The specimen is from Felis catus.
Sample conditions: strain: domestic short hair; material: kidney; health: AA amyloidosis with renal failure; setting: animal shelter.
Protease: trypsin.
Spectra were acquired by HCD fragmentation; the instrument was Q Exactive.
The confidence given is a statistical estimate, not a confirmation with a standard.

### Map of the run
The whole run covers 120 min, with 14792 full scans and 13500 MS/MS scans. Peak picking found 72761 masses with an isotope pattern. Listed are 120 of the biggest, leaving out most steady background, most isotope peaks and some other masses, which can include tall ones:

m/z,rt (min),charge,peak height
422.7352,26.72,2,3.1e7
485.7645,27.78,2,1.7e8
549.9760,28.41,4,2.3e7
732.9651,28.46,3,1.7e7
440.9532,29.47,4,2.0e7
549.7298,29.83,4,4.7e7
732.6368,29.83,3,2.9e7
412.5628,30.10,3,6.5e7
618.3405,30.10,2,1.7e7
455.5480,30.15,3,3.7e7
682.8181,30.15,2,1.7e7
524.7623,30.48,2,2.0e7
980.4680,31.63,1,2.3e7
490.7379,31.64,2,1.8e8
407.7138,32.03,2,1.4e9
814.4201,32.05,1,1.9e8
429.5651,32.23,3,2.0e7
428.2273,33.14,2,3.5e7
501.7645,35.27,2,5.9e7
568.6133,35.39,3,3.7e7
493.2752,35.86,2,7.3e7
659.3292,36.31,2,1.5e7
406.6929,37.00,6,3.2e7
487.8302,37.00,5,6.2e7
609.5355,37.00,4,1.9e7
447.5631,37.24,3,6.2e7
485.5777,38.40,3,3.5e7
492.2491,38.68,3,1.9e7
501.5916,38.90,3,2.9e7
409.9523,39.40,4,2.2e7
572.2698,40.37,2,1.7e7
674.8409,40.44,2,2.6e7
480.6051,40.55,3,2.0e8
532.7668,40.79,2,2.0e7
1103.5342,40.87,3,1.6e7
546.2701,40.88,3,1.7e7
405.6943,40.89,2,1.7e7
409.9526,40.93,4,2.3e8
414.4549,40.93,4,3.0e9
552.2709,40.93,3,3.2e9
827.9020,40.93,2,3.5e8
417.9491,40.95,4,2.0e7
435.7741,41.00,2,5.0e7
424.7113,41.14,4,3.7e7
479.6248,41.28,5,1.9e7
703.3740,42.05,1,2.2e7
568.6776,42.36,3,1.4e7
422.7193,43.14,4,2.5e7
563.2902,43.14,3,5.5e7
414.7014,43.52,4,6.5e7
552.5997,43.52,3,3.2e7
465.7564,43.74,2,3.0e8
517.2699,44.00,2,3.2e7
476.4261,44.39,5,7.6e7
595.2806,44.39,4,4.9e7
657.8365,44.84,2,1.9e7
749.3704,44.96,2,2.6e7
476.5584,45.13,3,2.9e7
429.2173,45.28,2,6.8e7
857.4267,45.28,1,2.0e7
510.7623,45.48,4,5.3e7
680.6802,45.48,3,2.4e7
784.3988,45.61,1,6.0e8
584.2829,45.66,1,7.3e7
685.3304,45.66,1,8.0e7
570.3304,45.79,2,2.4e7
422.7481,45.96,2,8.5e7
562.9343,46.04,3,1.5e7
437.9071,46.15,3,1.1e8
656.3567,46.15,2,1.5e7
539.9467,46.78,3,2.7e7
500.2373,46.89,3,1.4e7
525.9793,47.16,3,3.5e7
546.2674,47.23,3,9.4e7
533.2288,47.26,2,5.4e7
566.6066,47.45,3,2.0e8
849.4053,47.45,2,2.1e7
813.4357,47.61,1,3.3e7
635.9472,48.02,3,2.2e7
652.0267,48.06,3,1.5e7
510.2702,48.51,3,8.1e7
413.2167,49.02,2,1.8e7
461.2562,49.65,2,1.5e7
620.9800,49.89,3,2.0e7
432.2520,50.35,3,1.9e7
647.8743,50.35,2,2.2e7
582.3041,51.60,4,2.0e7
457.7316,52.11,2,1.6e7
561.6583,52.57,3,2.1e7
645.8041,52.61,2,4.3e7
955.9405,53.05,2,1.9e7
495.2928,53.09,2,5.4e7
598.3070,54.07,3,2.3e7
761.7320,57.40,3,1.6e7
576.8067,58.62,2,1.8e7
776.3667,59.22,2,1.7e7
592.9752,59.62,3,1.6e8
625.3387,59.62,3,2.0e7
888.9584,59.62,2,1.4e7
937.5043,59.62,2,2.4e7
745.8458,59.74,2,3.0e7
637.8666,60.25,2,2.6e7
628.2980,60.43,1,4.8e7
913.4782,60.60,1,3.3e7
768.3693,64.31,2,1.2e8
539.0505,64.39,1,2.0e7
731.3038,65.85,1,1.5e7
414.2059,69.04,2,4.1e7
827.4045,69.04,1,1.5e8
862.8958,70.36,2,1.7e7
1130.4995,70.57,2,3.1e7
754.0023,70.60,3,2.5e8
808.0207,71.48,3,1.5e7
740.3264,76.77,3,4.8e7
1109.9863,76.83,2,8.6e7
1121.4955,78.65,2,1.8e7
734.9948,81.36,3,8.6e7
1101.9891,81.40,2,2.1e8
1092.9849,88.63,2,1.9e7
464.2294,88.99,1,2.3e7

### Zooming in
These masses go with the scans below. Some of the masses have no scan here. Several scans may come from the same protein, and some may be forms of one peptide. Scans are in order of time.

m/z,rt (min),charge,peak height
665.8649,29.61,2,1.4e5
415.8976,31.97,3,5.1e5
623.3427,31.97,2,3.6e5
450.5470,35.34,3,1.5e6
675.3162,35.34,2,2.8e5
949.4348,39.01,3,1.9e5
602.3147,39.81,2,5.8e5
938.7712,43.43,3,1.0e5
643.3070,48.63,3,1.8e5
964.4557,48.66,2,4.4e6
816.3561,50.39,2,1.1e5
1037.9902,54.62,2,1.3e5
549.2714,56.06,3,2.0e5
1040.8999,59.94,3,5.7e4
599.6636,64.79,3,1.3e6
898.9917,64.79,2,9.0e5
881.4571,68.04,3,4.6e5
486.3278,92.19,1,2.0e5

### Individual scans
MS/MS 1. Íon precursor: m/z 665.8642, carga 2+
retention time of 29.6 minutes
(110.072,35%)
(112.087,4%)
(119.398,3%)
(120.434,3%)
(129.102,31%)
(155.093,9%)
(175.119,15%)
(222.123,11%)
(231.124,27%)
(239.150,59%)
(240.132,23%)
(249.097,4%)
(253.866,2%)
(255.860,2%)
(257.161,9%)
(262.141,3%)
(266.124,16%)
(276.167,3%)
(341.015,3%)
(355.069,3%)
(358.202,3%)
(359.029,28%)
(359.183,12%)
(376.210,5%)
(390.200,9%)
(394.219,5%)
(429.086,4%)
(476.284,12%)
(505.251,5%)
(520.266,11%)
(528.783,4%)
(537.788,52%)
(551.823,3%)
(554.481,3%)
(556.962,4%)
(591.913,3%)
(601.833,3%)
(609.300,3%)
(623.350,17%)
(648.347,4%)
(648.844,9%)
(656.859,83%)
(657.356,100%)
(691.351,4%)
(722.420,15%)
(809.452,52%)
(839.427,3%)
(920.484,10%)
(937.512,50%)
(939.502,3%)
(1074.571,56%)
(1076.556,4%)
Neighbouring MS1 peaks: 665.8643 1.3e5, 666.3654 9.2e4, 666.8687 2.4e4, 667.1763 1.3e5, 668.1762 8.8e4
Possible sequences:
#1 QKHQSVFTVTR (confidence 0.99)
Source protein: C1q domain-containing protein (C1QC, A0ABI7YIW5)
Fragment ions: 110.072 is imm H; 112.087 is imm R-NH3; 175.119 is y1; 239.150 is b2-H2O; 240.132 is b2-NH3; 257.161 is b2; 266.124 is int HQ; 276.167 is y2; 358.202 is y3-NH3; 376.210 is b3-H2O; 394.219 is b3; 476.284 is y4; 505.251 is b4-NH3; 528.783 is y9-H2O²⁺; 537.788 is y9²⁺; 601.833 is y10²⁺; 609.300 is b5; 623.350 is y5; 656.859 is precursor-H2O²⁺; 657.356 is precursor-NH3²⁺; 691.351 is b6-NH3; 722.420 is y6; 809.452 is y7; 920.484 is y8-NH3; 937.512 is y8; 1074.571 is y9

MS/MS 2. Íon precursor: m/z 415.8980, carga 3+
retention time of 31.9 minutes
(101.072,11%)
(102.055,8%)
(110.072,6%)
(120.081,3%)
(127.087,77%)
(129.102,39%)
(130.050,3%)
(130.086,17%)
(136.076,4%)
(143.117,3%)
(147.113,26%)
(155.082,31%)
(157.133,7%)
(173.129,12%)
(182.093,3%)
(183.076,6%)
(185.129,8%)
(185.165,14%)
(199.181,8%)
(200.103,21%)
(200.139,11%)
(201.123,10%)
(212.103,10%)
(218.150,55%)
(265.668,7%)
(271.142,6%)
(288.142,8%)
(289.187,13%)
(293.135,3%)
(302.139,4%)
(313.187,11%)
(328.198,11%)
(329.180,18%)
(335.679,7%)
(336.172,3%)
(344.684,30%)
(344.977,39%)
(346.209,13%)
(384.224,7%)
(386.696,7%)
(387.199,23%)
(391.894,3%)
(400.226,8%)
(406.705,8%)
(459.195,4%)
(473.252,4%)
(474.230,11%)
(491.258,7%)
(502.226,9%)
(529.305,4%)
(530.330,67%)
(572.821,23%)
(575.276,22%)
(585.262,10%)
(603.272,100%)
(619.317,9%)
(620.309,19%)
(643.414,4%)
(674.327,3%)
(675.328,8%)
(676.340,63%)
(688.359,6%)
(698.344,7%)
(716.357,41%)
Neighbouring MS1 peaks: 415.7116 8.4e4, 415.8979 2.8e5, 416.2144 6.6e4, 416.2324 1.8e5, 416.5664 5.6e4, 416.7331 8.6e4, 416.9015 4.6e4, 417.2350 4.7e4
Possible sequences:
#1 TSREEILAQAK (confidence 0.99)
Source protein: Myosin-9 (MYH9, A0ABI7YXZ1)
Fragment ions: 101.072 is imm Q; 102.055 is imm E; 129.102 is y1-H2O; 130.086 is y1-NH3; 147.113 is y1; 157.133 is int LA-CO; 185.129 is int LA; 200.103 is int AQ; 200.139 is y2-H2O; 201.123 is y2-NH3; 218.150 is y2; 265.668 is y5²⁺; 271.142 is int AQA; 293.135 is b5-H2O²⁺; 302.139 is b5²⁺; 313.187 is int LAQ; 328.198 is y3-H2O; 329.180 is y3-NH3; 346.209 is y3; 384.224 is int LAQA; 474.230 is b4; 502.226 is int SREE; 529.305 is y9²⁺; 530.330 is y5; 572.821 is y10²⁺; 575.276 is a5; 585.262 is b5-H2O; 603.272 is b5; 643.414 is y6; 688.359 is a6; 698.344 is b6-H2O; 716.357 is b6

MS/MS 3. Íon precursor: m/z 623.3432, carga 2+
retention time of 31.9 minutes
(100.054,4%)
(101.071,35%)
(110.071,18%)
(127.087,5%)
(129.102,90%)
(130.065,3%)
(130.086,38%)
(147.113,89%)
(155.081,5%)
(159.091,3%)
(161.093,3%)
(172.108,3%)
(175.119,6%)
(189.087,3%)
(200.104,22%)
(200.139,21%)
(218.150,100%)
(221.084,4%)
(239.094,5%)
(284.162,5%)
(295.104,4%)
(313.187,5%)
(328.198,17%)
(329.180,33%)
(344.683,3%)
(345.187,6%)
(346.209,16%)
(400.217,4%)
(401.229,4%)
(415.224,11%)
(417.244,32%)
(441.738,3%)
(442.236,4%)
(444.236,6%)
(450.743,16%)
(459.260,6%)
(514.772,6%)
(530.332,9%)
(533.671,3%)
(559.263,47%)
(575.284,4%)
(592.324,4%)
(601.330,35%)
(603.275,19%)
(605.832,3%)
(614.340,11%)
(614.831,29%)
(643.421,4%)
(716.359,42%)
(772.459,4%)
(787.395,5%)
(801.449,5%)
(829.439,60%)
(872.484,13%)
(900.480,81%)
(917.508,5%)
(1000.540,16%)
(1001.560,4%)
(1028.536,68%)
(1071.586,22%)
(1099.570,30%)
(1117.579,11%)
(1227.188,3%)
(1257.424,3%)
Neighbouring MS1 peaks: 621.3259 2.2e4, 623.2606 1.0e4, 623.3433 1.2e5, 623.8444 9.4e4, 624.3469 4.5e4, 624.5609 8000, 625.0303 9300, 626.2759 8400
The same neutral mass as scan 2, at another charge and at about the same time. Recurring here: that scan's b5, b6, y1, y2, y3, y5 and y6.
Possible sequences:
#1 TSREEILAQAK (confidence 0.99)
Source protein: Myosin-9 (MYH9, A0ABI7YXZ1)
Fragment ions: 101.071 is imm Q; 129.102 is y1-H2O; 130.086 is y1-NH3; 147.113 is y1; 161.093 is a2; 172.108 is int AQ-CO; 189.087 is b2; 200.104 is int AQ; 200.139 is y2-H2O; 218.150 is y2; 313.187 is int LAQ; 328.198 is y3-H2O; 329.180 is y3-NH3; 345.187 is b3; 346.209 is y3; 400.217 is y4-NH3; 415.224 is b7²⁺; 417.244 is y4; 441.738 is b8-H2O²⁺; 442.236 is b8-NH3²⁺; 450.743 is b8²⁺; 514.772 is b9²⁺; 530.332 is y5; 603.275 is b5; 614.340 is precursor-H2O²⁺; 614.831 is precursor-NH3²⁺; 643.421 is y6; 716.359 is b6; 772.459 is y7; 801.449 is a7; 829.439 is b7; 872.484 is a8; 900.480 is b8; 1000.540 is a9; 1028.536 is b9; 1071.586 is a10; 1099.570 is b10

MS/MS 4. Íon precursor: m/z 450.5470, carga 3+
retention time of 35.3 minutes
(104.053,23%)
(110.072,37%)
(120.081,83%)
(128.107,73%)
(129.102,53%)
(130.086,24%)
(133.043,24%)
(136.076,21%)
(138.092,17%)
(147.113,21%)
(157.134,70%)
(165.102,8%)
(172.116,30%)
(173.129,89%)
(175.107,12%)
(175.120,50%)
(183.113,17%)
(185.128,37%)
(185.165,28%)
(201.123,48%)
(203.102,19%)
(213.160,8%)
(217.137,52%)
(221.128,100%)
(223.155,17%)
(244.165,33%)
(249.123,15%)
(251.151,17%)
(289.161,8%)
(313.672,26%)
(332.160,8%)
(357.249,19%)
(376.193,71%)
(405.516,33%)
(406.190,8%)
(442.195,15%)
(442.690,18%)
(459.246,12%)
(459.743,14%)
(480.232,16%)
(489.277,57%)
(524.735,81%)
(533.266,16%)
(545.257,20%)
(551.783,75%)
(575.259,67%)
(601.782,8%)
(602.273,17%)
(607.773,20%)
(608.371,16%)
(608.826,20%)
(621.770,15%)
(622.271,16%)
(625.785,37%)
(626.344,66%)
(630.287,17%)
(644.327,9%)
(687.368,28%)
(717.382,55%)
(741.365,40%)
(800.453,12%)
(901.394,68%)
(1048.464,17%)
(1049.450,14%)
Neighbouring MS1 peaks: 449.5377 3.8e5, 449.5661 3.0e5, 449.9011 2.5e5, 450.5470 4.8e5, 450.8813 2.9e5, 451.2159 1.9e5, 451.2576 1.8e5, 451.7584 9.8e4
Possible sequences:
#1 VTTFC(cam)DHLSNR (confidence 0.99)
Source protein: C1q domain-containing protein (C1QC, A0ABI7YIW5)
Fragment ions: 110.072 is imm H; 120.081 is imm F; 133.043 is imm C(cam); 173.129 is a2; 175.107 is int TT-CO; 175.120 is y1; 183.113 is b2-H2O; 201.123 is b2; 203.102 is int TT; 221.128 is int TF-CO; 223.155 is int HL-CO; 249.123 is int TF; 251.151 is int HL; 289.161 is y2; 313.672 is y5²⁺; 376.193 is y3; 442.195 is y7-H2O²⁺; 442.690 is y7-NH3²⁺; 489.277 is y4; 524.735 is y8²⁺; 575.259 is y9²⁺; 625.785 is y10²⁺; 741.365 is y6; 901.394 is y7; 1048.464 is y8

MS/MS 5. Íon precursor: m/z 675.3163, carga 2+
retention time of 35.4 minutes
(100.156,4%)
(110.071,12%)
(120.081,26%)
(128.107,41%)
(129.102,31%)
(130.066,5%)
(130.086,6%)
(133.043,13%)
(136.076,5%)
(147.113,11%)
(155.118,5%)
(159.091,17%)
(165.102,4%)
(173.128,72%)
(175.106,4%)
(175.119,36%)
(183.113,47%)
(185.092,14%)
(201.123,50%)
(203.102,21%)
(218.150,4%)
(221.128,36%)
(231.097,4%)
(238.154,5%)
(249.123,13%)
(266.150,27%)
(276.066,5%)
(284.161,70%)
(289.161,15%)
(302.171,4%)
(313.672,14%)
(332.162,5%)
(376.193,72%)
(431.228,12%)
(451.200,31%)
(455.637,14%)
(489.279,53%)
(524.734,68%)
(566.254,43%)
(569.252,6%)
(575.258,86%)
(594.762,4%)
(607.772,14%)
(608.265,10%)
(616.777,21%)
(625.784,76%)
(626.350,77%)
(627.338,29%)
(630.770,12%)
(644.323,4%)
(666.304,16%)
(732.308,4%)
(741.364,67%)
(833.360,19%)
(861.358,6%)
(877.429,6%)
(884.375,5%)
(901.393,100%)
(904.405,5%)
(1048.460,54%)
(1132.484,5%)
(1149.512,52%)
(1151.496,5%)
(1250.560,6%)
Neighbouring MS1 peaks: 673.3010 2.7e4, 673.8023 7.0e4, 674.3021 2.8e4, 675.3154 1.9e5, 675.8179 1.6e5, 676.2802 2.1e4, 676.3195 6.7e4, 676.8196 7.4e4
Same neutral mass as scan 4, at another charge and at about the same time. The peaks in common include that scan's y4, y5²⁺, y6, y7, y8, y8²⁺, y9²⁺ and y10²⁺.
Possible sequences:
#1 VTTFC(cam)DHLSNR (confidence 0.99)
Source protein: C1q domain-containing protein (C1QC, A0ABI7YIW5)
Fragment ions: 110.071 is imm H; 120.081 is imm F; 133.043 is imm C(cam); 173.128 is a2; 175.106 is int TT-CO; 175.119 is y1; 183.113 is b2-H2O; 185.092 is int TT-H2O; 201.123 is b2; 203.102 is int TT; 221.128 is int TF-CO; 249.123 is int TF; 276.066 is int C(cam)D; 284.161 is b3-H2O; 289.161 is y2; 302.171 is b3; 313.672 is y5²⁺; 376.193 is y3; 431.228 is b4-H2O; 451.200 is y7²⁺; 489.279 is y4; 524.734 is y8²⁺; 566.254 is y9-H2O²⁺; 575.258 is y9²⁺; 616.777 is y10-H2O²⁺; 625.784 is y10²⁺; 741.364 is y6; 833.360 is a7; 861.358 is b7; 884.375 is y7-NH3; 901.393 is y7; 1048.460 is y8; 1132.484 is y9-NH3; 1149.512 is y9; 1250.560 is y10

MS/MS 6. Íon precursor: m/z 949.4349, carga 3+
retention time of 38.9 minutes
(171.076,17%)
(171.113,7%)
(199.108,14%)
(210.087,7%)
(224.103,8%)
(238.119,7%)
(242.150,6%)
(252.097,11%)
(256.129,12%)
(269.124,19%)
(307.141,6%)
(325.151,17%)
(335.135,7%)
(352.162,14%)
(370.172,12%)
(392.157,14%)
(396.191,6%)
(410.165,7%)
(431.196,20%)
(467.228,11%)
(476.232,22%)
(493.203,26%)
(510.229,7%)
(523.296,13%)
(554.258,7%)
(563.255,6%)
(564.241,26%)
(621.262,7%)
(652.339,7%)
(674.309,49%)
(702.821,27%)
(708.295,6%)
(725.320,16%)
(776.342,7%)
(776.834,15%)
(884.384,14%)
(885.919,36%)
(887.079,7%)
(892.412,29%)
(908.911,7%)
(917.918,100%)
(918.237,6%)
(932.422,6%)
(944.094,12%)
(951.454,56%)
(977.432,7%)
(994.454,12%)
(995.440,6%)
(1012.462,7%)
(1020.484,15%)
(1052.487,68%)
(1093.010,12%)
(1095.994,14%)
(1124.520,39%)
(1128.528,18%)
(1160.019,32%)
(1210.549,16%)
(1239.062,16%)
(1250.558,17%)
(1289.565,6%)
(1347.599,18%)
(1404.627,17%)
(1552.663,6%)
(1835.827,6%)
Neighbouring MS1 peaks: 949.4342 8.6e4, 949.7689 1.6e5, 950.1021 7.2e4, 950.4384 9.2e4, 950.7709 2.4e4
Possible sequences:
#1 NGPTGTAGSP(ox)GVP(ox)GLM(ox)GPP(ox)GEP(ox)GEEGRYK (confidence 0.70)
Source protein: C1q domain-containing protein (C1QC, A0ABI7YIW5), if the peptide is right
Fragment ions: 171.076 is int P(ox)G; 171.113 is int GL; 199.108 is int PT; 238.119 is int GPT-H2O; 252.097 is b3-NH3; 256.129 is int GPT; 269.124 is b3; 325.151 is int GPP(ox)G; 352.162 is b4-H2O; 370.172 is b4; 410.165 is b5-NH3; 431.196 is int P(ox)GLM(ox); 467.228 is y8-H2O²⁺; 476.232 is y8²⁺; 510.229 is b6-H2O; 523.296 is y4; 652.339 is y5; 674.309 is y12²⁺; 702.821 is y13²⁺; 725.320 is b9-H2O; 776.342 is y14²⁺; 885.919 is y17-CH4SO²⁺; 892.412 is y27³⁺; 908.911 is y17-H2O²⁺; 917.918 is y17²⁺; 951.454 is y8; 994.454 is b12-H2O; 995.440 is b12-NH3; 1012.462 is b12; 1020.484 is y20-CH4SO²⁺; 1052.487 is y20²⁺; 1095.994 is y21²⁺; 1124.520 is y22²⁺; 1160.019 is y23²⁺; 1210.549 is y24²⁺; 1239.062 is y25²⁺; 1250.558 is y11; 1289.565 is y26²⁺; 1347.599 is y12; 1404.627 is y13

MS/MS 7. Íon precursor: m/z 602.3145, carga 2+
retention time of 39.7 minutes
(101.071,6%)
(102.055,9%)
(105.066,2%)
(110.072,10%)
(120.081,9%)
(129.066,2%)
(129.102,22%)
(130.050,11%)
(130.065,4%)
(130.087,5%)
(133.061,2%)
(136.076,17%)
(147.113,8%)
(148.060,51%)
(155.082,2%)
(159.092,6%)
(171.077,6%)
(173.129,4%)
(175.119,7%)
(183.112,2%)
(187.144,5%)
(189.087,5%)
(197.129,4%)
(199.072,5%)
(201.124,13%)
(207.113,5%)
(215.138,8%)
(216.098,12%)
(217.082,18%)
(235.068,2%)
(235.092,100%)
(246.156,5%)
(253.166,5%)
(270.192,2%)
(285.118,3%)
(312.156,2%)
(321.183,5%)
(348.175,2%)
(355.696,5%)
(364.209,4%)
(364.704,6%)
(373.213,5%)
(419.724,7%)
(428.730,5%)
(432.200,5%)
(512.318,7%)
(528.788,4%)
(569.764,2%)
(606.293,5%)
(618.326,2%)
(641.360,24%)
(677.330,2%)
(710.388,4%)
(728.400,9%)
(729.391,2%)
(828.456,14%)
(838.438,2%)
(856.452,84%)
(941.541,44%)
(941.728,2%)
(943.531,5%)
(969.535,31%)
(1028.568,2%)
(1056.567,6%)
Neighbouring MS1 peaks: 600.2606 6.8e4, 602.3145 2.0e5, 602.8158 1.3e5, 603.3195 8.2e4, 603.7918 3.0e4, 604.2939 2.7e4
Possible sequences:
#1 IRELESQISE (confidence 0.99)
Source protein: Myosin-9 (MYH9, A0ABI7YXZ1)
Fragment ions: 101.071 is imm Q; 102.055 is imm E; 130.050 is y1-H2O; 148.060 is y1; 173.129 is int IS-CO; 183.112 is int IS-H2O; 201.124 is int IS; 216.098 is int SQ; 217.082 is y2-H2O; 235.092 is y2; 253.166 is b2-NH3; 270.192 is b2; 321.183 is b5²⁺; 348.175 is y3; 355.696 is b6-H2O²⁺; 364.704 is b6²⁺; 419.724 is b7-H2O²⁺; 428.730 is b7²⁺; 512.318 is b4; 528.788 is b9²⁺; 641.360 is b5; 710.388 is b6-H2O; 728.400 is b6; 828.456 is a7; 838.438 is b7-H2O; 856.452 is b7; 941.541 is a8; 969.535 is b8; 1028.568 is a9; 1056.567 is b9

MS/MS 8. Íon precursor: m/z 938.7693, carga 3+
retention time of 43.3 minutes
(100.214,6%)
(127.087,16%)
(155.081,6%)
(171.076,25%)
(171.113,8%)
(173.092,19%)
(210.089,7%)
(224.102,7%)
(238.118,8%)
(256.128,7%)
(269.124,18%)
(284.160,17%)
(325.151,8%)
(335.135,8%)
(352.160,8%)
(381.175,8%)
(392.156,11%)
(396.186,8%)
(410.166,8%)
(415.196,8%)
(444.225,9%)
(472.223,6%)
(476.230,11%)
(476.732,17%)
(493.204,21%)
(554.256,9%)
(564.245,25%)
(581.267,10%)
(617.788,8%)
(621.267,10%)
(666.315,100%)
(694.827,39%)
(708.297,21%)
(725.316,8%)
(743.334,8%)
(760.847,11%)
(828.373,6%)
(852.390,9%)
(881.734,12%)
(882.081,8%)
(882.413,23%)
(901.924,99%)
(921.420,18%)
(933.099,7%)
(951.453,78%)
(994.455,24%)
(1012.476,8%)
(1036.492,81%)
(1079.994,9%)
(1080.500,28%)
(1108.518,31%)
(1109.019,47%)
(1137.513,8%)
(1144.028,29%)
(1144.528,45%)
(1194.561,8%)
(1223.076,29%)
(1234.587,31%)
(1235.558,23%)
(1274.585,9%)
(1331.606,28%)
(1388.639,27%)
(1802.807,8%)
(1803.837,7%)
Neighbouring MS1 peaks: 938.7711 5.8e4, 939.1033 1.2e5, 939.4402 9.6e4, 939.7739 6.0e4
Possible sequences:
#1 NGPTGTAGSP(ox)GVP(ox)GLMGPPGEP(ox)GEEGRYK (confidence 0.60)
#2 NGPTGTAGSP(ox)GVPGLM(ox)GPPGEP(ox)GEEGRYK (confidence 0.10)
Source protein: C1q domain-containing protein (C1QC, A0ABI7YIW5), if the peptide is right
Fragment ions (first sequence): 127.087 is int GP-CO; 155.081 is int GP; 171.076 is int P(ox)G; 171.113 is int GL; 173.092 is int TA; 238.118 is int GPT-H2O; 256.128 is int GPT; 269.124 is b3; 284.160 is int P(ox)GL; 352.160 is b4-H2O; 381.175 is int PPGE; 410.166 is b5-NH3; 472.223 is int P(ox)GLMG; 476.230 is y8²⁺; 581.267 is b7-H2O; 617.788 is y11²⁺; 666.315 is y12²⁺; 694.827 is y13²⁺; 725.316 is b9-H2O; 743.334 is b9; 901.924 is y17²⁺; 933.099 is precursor-NH3³⁺; 951.453 is y8; 994.455 is b12-H2O; 1012.476 is b12; 1036.492 is y20²⁺; 1079.994 is y21²⁺; 1080.500 is y9; 1108.518 is y22²⁺; 1109.019 is y22²⁺ iso1; 1137.513 is y10; 1144.028 is y23²⁺; 1144.528 is y23²⁺ iso1; 1194.561 is y24²⁺; 1223.076 is y25²⁺; 1234.587 is y11; 1331.606 is y12; 1388.639 is y13

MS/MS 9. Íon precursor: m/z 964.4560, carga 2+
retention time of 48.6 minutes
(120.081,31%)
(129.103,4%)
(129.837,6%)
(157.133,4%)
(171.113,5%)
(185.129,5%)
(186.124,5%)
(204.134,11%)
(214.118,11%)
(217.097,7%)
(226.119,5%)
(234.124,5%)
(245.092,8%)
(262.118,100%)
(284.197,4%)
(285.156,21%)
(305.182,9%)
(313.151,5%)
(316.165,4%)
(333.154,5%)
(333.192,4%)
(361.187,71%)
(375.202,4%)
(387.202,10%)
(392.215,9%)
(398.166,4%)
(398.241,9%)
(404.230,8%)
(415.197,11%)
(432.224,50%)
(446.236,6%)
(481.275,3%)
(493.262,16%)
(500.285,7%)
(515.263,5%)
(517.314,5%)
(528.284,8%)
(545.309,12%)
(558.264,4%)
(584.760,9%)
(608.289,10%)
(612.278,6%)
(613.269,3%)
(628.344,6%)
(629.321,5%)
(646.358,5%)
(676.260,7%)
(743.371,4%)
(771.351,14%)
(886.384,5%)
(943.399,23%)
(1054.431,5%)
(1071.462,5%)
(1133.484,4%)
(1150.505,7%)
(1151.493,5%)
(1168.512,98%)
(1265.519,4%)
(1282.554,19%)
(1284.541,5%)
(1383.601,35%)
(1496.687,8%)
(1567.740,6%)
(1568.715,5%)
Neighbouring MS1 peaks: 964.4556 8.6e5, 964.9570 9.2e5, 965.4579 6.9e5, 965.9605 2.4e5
Possible sequences:
#1 FNVAITNPQGDYDTSTGK (confidence 0.99)
Source protein: C1q domain-containing protein (C1QC, A0ABI7YIW5)
Fragment ions: 120.081 is imm F; 129.103 is y1-H2O; 157.133 is int AI-CO; 171.113 is int VA; 185.129 is int AI; 186.124 is y2-H2O; 204.134 is y2; 214.118 is int NV; 226.119 is int PQ; 234.124 is a2; 245.092 is b2-NH3; 262.118 is b2; 284.197 is int VAI; 285.156 is int NVA; 305.182 is y3; 313.151 is int TNP; 333.192 is a3; 361.187 is b3; 392.215 is y4; 398.166 is int PQGD; 398.241 is int NVAI; 404.230 is a4; 415.197 is b4-NH3; 432.224 is b4; 493.262 is y5; 517.314 is a5; 528.284 is b5-NH3; 545.309 is b5; 584.760 is y11²⁺; 608.289 is y6; 628.344 is b6-H2O; 646.358 is b6; 676.260 is int PQGDYD; 743.371 is b7-NH3; 771.351 is y7; 886.384 is y8; 943.399 is y9; 1054.431 is y10-NH3; 1071.462 is y10; 1150.505 is y11-H2O; 1151.493 is y11-NH3; 1168.512 is y11; 1265.519 is y12-NH3; 1282.554 is y12; 1383.601 is y13; 1496.687 is y14

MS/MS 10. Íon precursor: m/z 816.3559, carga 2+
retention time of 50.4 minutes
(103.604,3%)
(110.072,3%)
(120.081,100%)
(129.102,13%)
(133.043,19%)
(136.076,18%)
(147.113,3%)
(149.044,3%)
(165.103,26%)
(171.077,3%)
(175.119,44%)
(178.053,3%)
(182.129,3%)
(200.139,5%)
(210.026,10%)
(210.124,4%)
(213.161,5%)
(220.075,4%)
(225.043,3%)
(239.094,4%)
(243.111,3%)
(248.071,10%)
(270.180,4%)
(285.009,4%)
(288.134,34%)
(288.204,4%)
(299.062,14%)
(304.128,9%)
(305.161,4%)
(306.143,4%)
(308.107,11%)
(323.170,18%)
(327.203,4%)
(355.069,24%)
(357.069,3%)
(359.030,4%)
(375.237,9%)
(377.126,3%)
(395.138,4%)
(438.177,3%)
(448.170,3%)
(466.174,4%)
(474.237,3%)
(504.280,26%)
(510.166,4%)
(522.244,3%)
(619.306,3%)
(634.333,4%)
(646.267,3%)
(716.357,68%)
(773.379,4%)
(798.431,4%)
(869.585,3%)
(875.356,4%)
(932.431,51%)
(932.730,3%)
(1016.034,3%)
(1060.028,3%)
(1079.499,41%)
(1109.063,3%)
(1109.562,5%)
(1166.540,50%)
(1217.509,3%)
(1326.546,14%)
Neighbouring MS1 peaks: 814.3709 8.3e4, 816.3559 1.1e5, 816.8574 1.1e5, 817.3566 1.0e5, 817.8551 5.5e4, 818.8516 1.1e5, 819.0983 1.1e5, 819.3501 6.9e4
Possible sequences:
#1 GTFC(cam)SFDTPDESIR (confidence 0.99)
Source protein: 4-aminobutyrate aminotransferase, mitochondrial (ABAT, A0ABI7WPM3)
Fragment ions: 120.081 is imm F; 133.043 is imm C(cam); 175.119 is y1; 220.075 is int C(cam)S-CO; 248.071 is int C(cam)S; 288.134 is b3-H2O; 288.204 is y2; 306.143 is b3; 308.107 is int FC(cam); 375.237 is y3; 377.126 is int FC(cam)S-H2O; 395.138 is int FC(cam)S; 438.177 is a4; 448.170 is b4-H2O; 466.174 is b4; 504.280 is y4; 510.166 is int C(cam)SFD; 619.306 is y5; 716.357 is y6; 932.431 is y8; 1079.499 is y9; 1166.540 is y10; 1326.546 is y11

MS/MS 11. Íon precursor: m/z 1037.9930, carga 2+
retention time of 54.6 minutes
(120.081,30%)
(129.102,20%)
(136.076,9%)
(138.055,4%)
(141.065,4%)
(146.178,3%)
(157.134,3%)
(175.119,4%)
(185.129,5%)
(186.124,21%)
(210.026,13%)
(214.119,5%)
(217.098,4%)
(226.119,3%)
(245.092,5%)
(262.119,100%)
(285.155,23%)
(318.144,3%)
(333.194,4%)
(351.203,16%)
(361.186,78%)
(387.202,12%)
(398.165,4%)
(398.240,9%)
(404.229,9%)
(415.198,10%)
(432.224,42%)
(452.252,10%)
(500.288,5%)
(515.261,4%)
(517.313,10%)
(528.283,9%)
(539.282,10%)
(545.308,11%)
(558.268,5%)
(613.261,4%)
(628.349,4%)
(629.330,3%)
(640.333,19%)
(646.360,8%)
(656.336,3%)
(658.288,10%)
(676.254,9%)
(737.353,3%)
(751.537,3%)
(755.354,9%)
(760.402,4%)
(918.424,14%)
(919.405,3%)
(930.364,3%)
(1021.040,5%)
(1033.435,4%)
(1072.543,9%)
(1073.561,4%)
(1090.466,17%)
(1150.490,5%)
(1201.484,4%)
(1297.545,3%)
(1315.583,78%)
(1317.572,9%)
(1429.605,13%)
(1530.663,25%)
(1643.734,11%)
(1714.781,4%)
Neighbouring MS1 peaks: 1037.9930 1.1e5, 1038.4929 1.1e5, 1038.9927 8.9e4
Compared with scan 9, this peptide measures about 147.07 Da heavier. The peaks in common include scan 9's b2, b3, b4, b5 and b6. Moved by the same mass: scan 9's y2 to 351.203 (y3 here), y3 to 452.252 (y4 here), y4 to 539.282 (y5 here), y5 to 640.333 (y6 here), y6 to 755.354 (y7 here).
Possible sequences:
#1 FNVAITNPQGDYDTSTGKF (confidence 0.99)
Source protein: C1q domain-containing protein (C1QC, A0ABI7YIW5)
Fragment ions: 120.081 is imm F; 136.076 is imm Y; 157.134 is int AI-CO; 185.129 is int AI; 186.124 is int GK; 214.119 is int NV; 226.119 is int PQ; 245.092 is b2-NH3; 262.119 is b2; 285.155 is int NVA; 333.194 is a3; 351.203 is y3; 361.186 is b3; 398.165 is int PQGD; 398.240 is int NVAI; 404.229 is a4; 415.198 is b4-NH3; 432.224 is b4; 452.252 is y4; 517.313 is a5; 528.283 is b5-NH3; 539.282 is y5; 545.308 is b5; 628.349 is b6-H2O; 629.330 is b6-NH3; 640.333 is y6; 646.360 is b6; 658.288 is y12²⁺; 676.254 is int PQGDYD; 737.353 is y7-H2O; 755.354 is y7; 760.402 is b7; 918.424 is y8; 1033.435 is y9; 1090.466 is y10; 1201.484 is y11-NH3; 1297.545 is y12-H2O; 1315.583 is y12; 1429.605 is y13; 1530.663 is y14; 1643.734 is y15; 1714.781 is y16

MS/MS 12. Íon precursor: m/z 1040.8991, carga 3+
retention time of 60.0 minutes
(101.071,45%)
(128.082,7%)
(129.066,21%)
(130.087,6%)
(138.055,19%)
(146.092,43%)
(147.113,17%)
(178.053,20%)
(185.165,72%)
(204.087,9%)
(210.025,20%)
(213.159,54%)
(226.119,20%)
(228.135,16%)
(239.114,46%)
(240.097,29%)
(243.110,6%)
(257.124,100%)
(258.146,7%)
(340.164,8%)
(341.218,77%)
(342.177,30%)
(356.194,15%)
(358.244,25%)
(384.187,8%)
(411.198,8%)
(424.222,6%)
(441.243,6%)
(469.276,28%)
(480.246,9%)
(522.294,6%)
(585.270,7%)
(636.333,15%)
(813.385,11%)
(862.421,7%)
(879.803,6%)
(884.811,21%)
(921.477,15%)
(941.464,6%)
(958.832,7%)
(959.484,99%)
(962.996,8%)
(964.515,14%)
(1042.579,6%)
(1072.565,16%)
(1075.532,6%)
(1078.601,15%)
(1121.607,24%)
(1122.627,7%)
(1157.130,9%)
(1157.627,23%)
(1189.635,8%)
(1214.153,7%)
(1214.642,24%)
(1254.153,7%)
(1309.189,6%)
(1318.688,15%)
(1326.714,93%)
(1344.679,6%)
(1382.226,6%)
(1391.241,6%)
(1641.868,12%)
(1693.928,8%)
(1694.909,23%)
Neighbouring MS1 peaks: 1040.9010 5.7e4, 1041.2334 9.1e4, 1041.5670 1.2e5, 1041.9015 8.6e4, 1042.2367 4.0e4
Possible sequences:
#1 LVQQPQNASTFINRPALGILPPENFVEK (confidence 0.90)
Source protein: 4-aminobutyrate aminotransferase, mitochondrial (ABAT, A0ABI7WPM3)
Fragment ions: 101.071 is imm Q; 130.087 is y1-NH3; 147.113 is y1; 185.165 is a2; 213.159 is b2; 226.119 is int QP; 228.135 is int VQ; 257.124 is int QQ; 258.146 is y2-H2O; 340.164 is int PQN; 341.218 is b3; 356.194 is int VQQ; 411.198 is int PQNA; 469.276 is b4; 480.246 is y8²⁺; 522.294 is y4; 636.333 is y5; 862.421 is y7; 941.464 is y8-H2O; 959.484 is y8; 1072.565 is y9; 1121.607 is y20²⁺; 1157.130 is y21²⁺; 1157.627 is y21²⁺ iso1; 1214.153 is y22²⁺; 1326.714 is y24²⁺; 1382.226 is y25-NH3²⁺; 1694.909 is b15
Probable co-eluting peptide: QNVVPTVVAVGGDVDADVLSK, 2+, precursor 1041.56. Ions: 243.110 is b2; 342.177 is b3; 441.243 is b4; 1075.532 is y11; 1641.868 is y17

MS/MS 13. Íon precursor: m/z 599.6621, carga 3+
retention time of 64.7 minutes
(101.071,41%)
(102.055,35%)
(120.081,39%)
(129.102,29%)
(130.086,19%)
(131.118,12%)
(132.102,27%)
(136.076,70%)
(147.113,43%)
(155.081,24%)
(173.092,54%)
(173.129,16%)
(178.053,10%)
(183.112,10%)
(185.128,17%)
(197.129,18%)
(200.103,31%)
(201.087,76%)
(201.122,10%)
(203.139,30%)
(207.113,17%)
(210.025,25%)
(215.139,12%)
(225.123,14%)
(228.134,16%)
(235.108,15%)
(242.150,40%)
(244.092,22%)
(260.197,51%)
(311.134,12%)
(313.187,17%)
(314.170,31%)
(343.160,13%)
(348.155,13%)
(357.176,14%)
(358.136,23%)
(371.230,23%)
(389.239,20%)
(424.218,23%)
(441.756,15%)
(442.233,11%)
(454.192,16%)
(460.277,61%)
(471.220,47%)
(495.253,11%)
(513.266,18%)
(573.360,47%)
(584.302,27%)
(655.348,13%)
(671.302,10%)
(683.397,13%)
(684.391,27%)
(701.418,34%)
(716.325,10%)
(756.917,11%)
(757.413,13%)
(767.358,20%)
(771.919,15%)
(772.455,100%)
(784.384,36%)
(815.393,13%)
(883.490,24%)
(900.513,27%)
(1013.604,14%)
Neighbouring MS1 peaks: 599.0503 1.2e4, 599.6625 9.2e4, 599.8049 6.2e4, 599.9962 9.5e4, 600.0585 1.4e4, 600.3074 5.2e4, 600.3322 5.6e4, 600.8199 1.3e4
Possible sequences:
#1 LNDQIAELQAQIAELK (confidence 0.99)
Source protein: Myosin-9 (MYH9, A0ABI7YXZ1)
Fragment ions: 101.071 is imm Q; 102.055 is imm E; 129.102 is y1-H2O; 130.086 is y1-NH3; 147.113 is y1; 173.092 is int AE-CO; 185.128 is int IA; 200.103 is int QA; 201.087 is int AE; 228.134 is b2; 242.150 is int QI; 244.092 is int DQ; 260.197 is y2; 313.187 is int QIA; 314.170 is int IAE; 343.160 is b3; 357.176 is int DQI; 358.136 is int NDQ; 371.230 is y3-H2O; 389.239 is y3; 441.756 is y8-H2O²⁺; 454.192 is b4-NH3; 460.277 is y4; 471.220 is b4; 573.360 is y5; 584.302 is b5; 684.391 is y6-NH3; 701.418 is y6; 767.358 is b7-NH3; 772.455 is y7; 784.384 is b7; 883.490 is y8-NH3; 900.513 is y8; 1013.604 is y9

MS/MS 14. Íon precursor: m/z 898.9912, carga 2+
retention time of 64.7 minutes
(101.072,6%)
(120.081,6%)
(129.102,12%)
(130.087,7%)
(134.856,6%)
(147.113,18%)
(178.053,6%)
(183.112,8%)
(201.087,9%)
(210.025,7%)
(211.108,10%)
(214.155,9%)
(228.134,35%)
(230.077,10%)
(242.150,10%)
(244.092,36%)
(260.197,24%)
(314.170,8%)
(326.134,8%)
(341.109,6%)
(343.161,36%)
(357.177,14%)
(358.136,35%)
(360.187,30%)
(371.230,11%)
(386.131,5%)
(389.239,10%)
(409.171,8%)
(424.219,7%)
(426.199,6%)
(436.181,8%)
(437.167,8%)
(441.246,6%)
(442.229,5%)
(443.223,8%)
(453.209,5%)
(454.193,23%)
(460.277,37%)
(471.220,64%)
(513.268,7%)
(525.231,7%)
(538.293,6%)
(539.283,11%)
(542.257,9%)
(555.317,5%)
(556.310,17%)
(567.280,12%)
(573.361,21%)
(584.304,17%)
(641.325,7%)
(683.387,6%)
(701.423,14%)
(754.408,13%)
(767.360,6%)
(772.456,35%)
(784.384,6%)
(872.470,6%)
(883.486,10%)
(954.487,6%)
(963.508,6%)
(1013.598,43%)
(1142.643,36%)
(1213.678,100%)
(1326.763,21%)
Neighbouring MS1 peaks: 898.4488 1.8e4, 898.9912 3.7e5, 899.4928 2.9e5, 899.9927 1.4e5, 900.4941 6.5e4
The same neutral mass as scan 13, at another charge and at about the same time. Shared peaks include that scan's y1, y2, y3, y4, y5, y6, y7 and y9.
Possible sequences:
#1 LNDQIAELQAQIAELK (confidence 0.99)
Source protein: Myosin-9 (MYH9, A0ABI7YXZ1)
Fragment ions: 101.072 is imm Q; 129.102 is y1-H2O; 130.087 is y1-NH3; 147.113 is y1; 201.087 is int AE; 211.108 is b2-NH3; 214.155 is int QI-CO; 228.134 is b2; 230.077 is int ND; 242.150 is int QI; 244.092 is int DQ; 260.197 is y2; 314.170 is int IAE; 326.134 is b3-NH3; 343.161 is b3; 357.177 is int DQI; 358.136 is int NDQ; 371.230 is y3-H2O; 389.239 is y3; 441.246 is int LQAQ; 442.229 is int QIAE; 443.223 is a4; 453.209 is b4-H2O; 454.193 is b4-NH3; 460.277 is y4; 471.220 is b4; 556.310 is a5; 567.280 is b5-NH3; 573.361 is y5; 584.304 is b5; 701.423 is y6; 767.360 is b7-NH3; 772.456 is y7; 784.384 is b7; 883.486 is y8-NH3; 1013.598 is y9; 1142.643 is y10; 1213.678 is y11; 1326.763 is y12

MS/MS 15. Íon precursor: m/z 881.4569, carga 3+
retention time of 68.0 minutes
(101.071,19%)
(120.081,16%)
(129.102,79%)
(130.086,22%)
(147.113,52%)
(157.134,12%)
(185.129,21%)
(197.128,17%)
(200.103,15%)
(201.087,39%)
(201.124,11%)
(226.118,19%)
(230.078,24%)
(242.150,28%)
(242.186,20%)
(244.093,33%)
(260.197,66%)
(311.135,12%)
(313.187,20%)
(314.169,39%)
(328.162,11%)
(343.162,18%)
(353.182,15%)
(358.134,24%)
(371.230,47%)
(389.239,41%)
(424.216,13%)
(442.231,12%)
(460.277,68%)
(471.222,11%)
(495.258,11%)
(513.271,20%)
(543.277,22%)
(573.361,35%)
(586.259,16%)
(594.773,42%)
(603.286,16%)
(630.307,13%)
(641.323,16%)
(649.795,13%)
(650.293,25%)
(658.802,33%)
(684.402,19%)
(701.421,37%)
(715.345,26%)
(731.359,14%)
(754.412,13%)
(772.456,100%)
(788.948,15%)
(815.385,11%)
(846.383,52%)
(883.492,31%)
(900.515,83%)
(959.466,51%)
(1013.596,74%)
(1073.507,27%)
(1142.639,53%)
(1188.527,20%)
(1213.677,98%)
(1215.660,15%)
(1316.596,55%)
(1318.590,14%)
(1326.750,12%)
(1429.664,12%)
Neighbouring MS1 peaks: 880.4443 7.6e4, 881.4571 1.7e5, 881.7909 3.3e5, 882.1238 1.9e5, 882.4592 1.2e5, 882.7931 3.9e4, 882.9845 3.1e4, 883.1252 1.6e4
Against scan 14, this peptide measures about 845.38 Da heavier. Recurring here: scan 14's y3, y4, y5, y6, y7, y9, y10 and y11. Shifted by that mass: scan 14's b2 to 1073.507 (b10 here), b3 to 1188.527 (b11 here), b4 to 1316.596 (b12 here).
Possible sequences:
#1 KLEGDSTDLNDQIAELQAQIAELK (confidence 0.99)
Source protein: Myosin-9 (MYH9, A0ABI7YXZ1)
Fragment ions: 101.071 is imm Q; 129.102 is y1-H2O; 130.086 is y1-NH3; 147.113 is y1; 157.134 is int IA-CO; 185.129 is int IA; 200.103 is int QA; 201.087 is int AE; 230.078 is int ND; 242.150 is int QI; 242.186 is b2; 244.093 is int DQ; 260.197 is y2; 313.187 is int QIA; 314.169 is int IAE; 328.162 is int QAQ; 343.162 is int DLN; 358.134 is int NDQ; 371.230 is b3; 389.239 is y3; 442.231 is int QIAE; 460.277 is y4; 471.222 is int LNDQ; 543.277 is b5; 573.361 is y5; 586.259 is b11-NH3²⁺; 594.773 is b11²⁺; 630.307 is b6; 649.795 is b12-H2O²⁺; 650.293 is b12-NH3²⁺; 658.802 is b12²⁺; 701.421 is y6; 715.345 is b13²⁺; 731.359 is b7; 772.456 is y7; 815.385 is b15²⁺; 846.383 is b8; 883.492 is y8-NH3; 900.515 is y8; 959.466 is b9; 1013.596 is y9; 1073.507 is b10; 1142.639 is y10; 1188.527 is b11; 1213.677 is y11; 1316.596 is b12

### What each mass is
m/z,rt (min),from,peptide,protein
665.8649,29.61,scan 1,QKHQSVFTVTR,C1QC
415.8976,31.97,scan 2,TSREEILAQAK,MYH9
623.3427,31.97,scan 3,TSREEILAQAK,MYH9
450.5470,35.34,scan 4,VTTFC(cam)DHLSNR,C1QC
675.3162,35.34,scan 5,VTTFC(cam)DHLSNR,C1QC
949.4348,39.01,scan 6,NGPTGTAGSP(ox)GVP(ox)GLM(ox)GPP(ox)GEP(ox)GEEGRYK (uncertain),"C1QC, if the peptide is right"
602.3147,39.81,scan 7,IRELESQISE,MYH9
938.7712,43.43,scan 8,NGPTGTAGSP(ox)GVP(ox)GLMGPPGEP(ox)GEEGRYK (uncertain),"C1QC, if the peptide is right"
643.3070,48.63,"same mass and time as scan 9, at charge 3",FNVAITNPQGDYDTSTGK,C1QC
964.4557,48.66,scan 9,FNVAITNPQGDYDTSTGK,C1QC
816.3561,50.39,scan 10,GTFC(cam)SFDTPDESIR,ABAT
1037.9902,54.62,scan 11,FNVAITNPQGDYDTSTGKF,C1QC
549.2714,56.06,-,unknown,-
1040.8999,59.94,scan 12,LVQQPQNASTFINRPALGILPPENFVEK,ABAT
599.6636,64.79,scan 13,LNDQIAELQAQIAELK,MYH9
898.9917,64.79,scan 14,LNDQIAELQAQIAELK,MYH9
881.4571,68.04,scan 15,KLEGDSTDLNDQIAELQAQIAELK,MYH9
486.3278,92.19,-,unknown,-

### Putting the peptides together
- Scans 1, 4, 5, 9 and 11: 4 peptides of C1q domain-containing protein (C1QC, A0ABI7YIW5). These scans cover residues 116-126, 140-158 and 189-199 of its 245 residues. Scans 6 and 8 may belong here too.
- Scans 2, 3, 7, 13, 14 and 15: 4 peptides of Myosin-9 (MYH9, A0ABI7YXZ1). These scans cover residues 1073-1096, 1127-1136 and 1680-1690 of its 1981 residues.
- Scans 10 and 12: 2 peptides of 4-aminobutyrate aminotransferase, mitochondrial (ABAT, A0ABI7WPM3). These scans cover residues 115-142 and 437-450 of its 584 residues.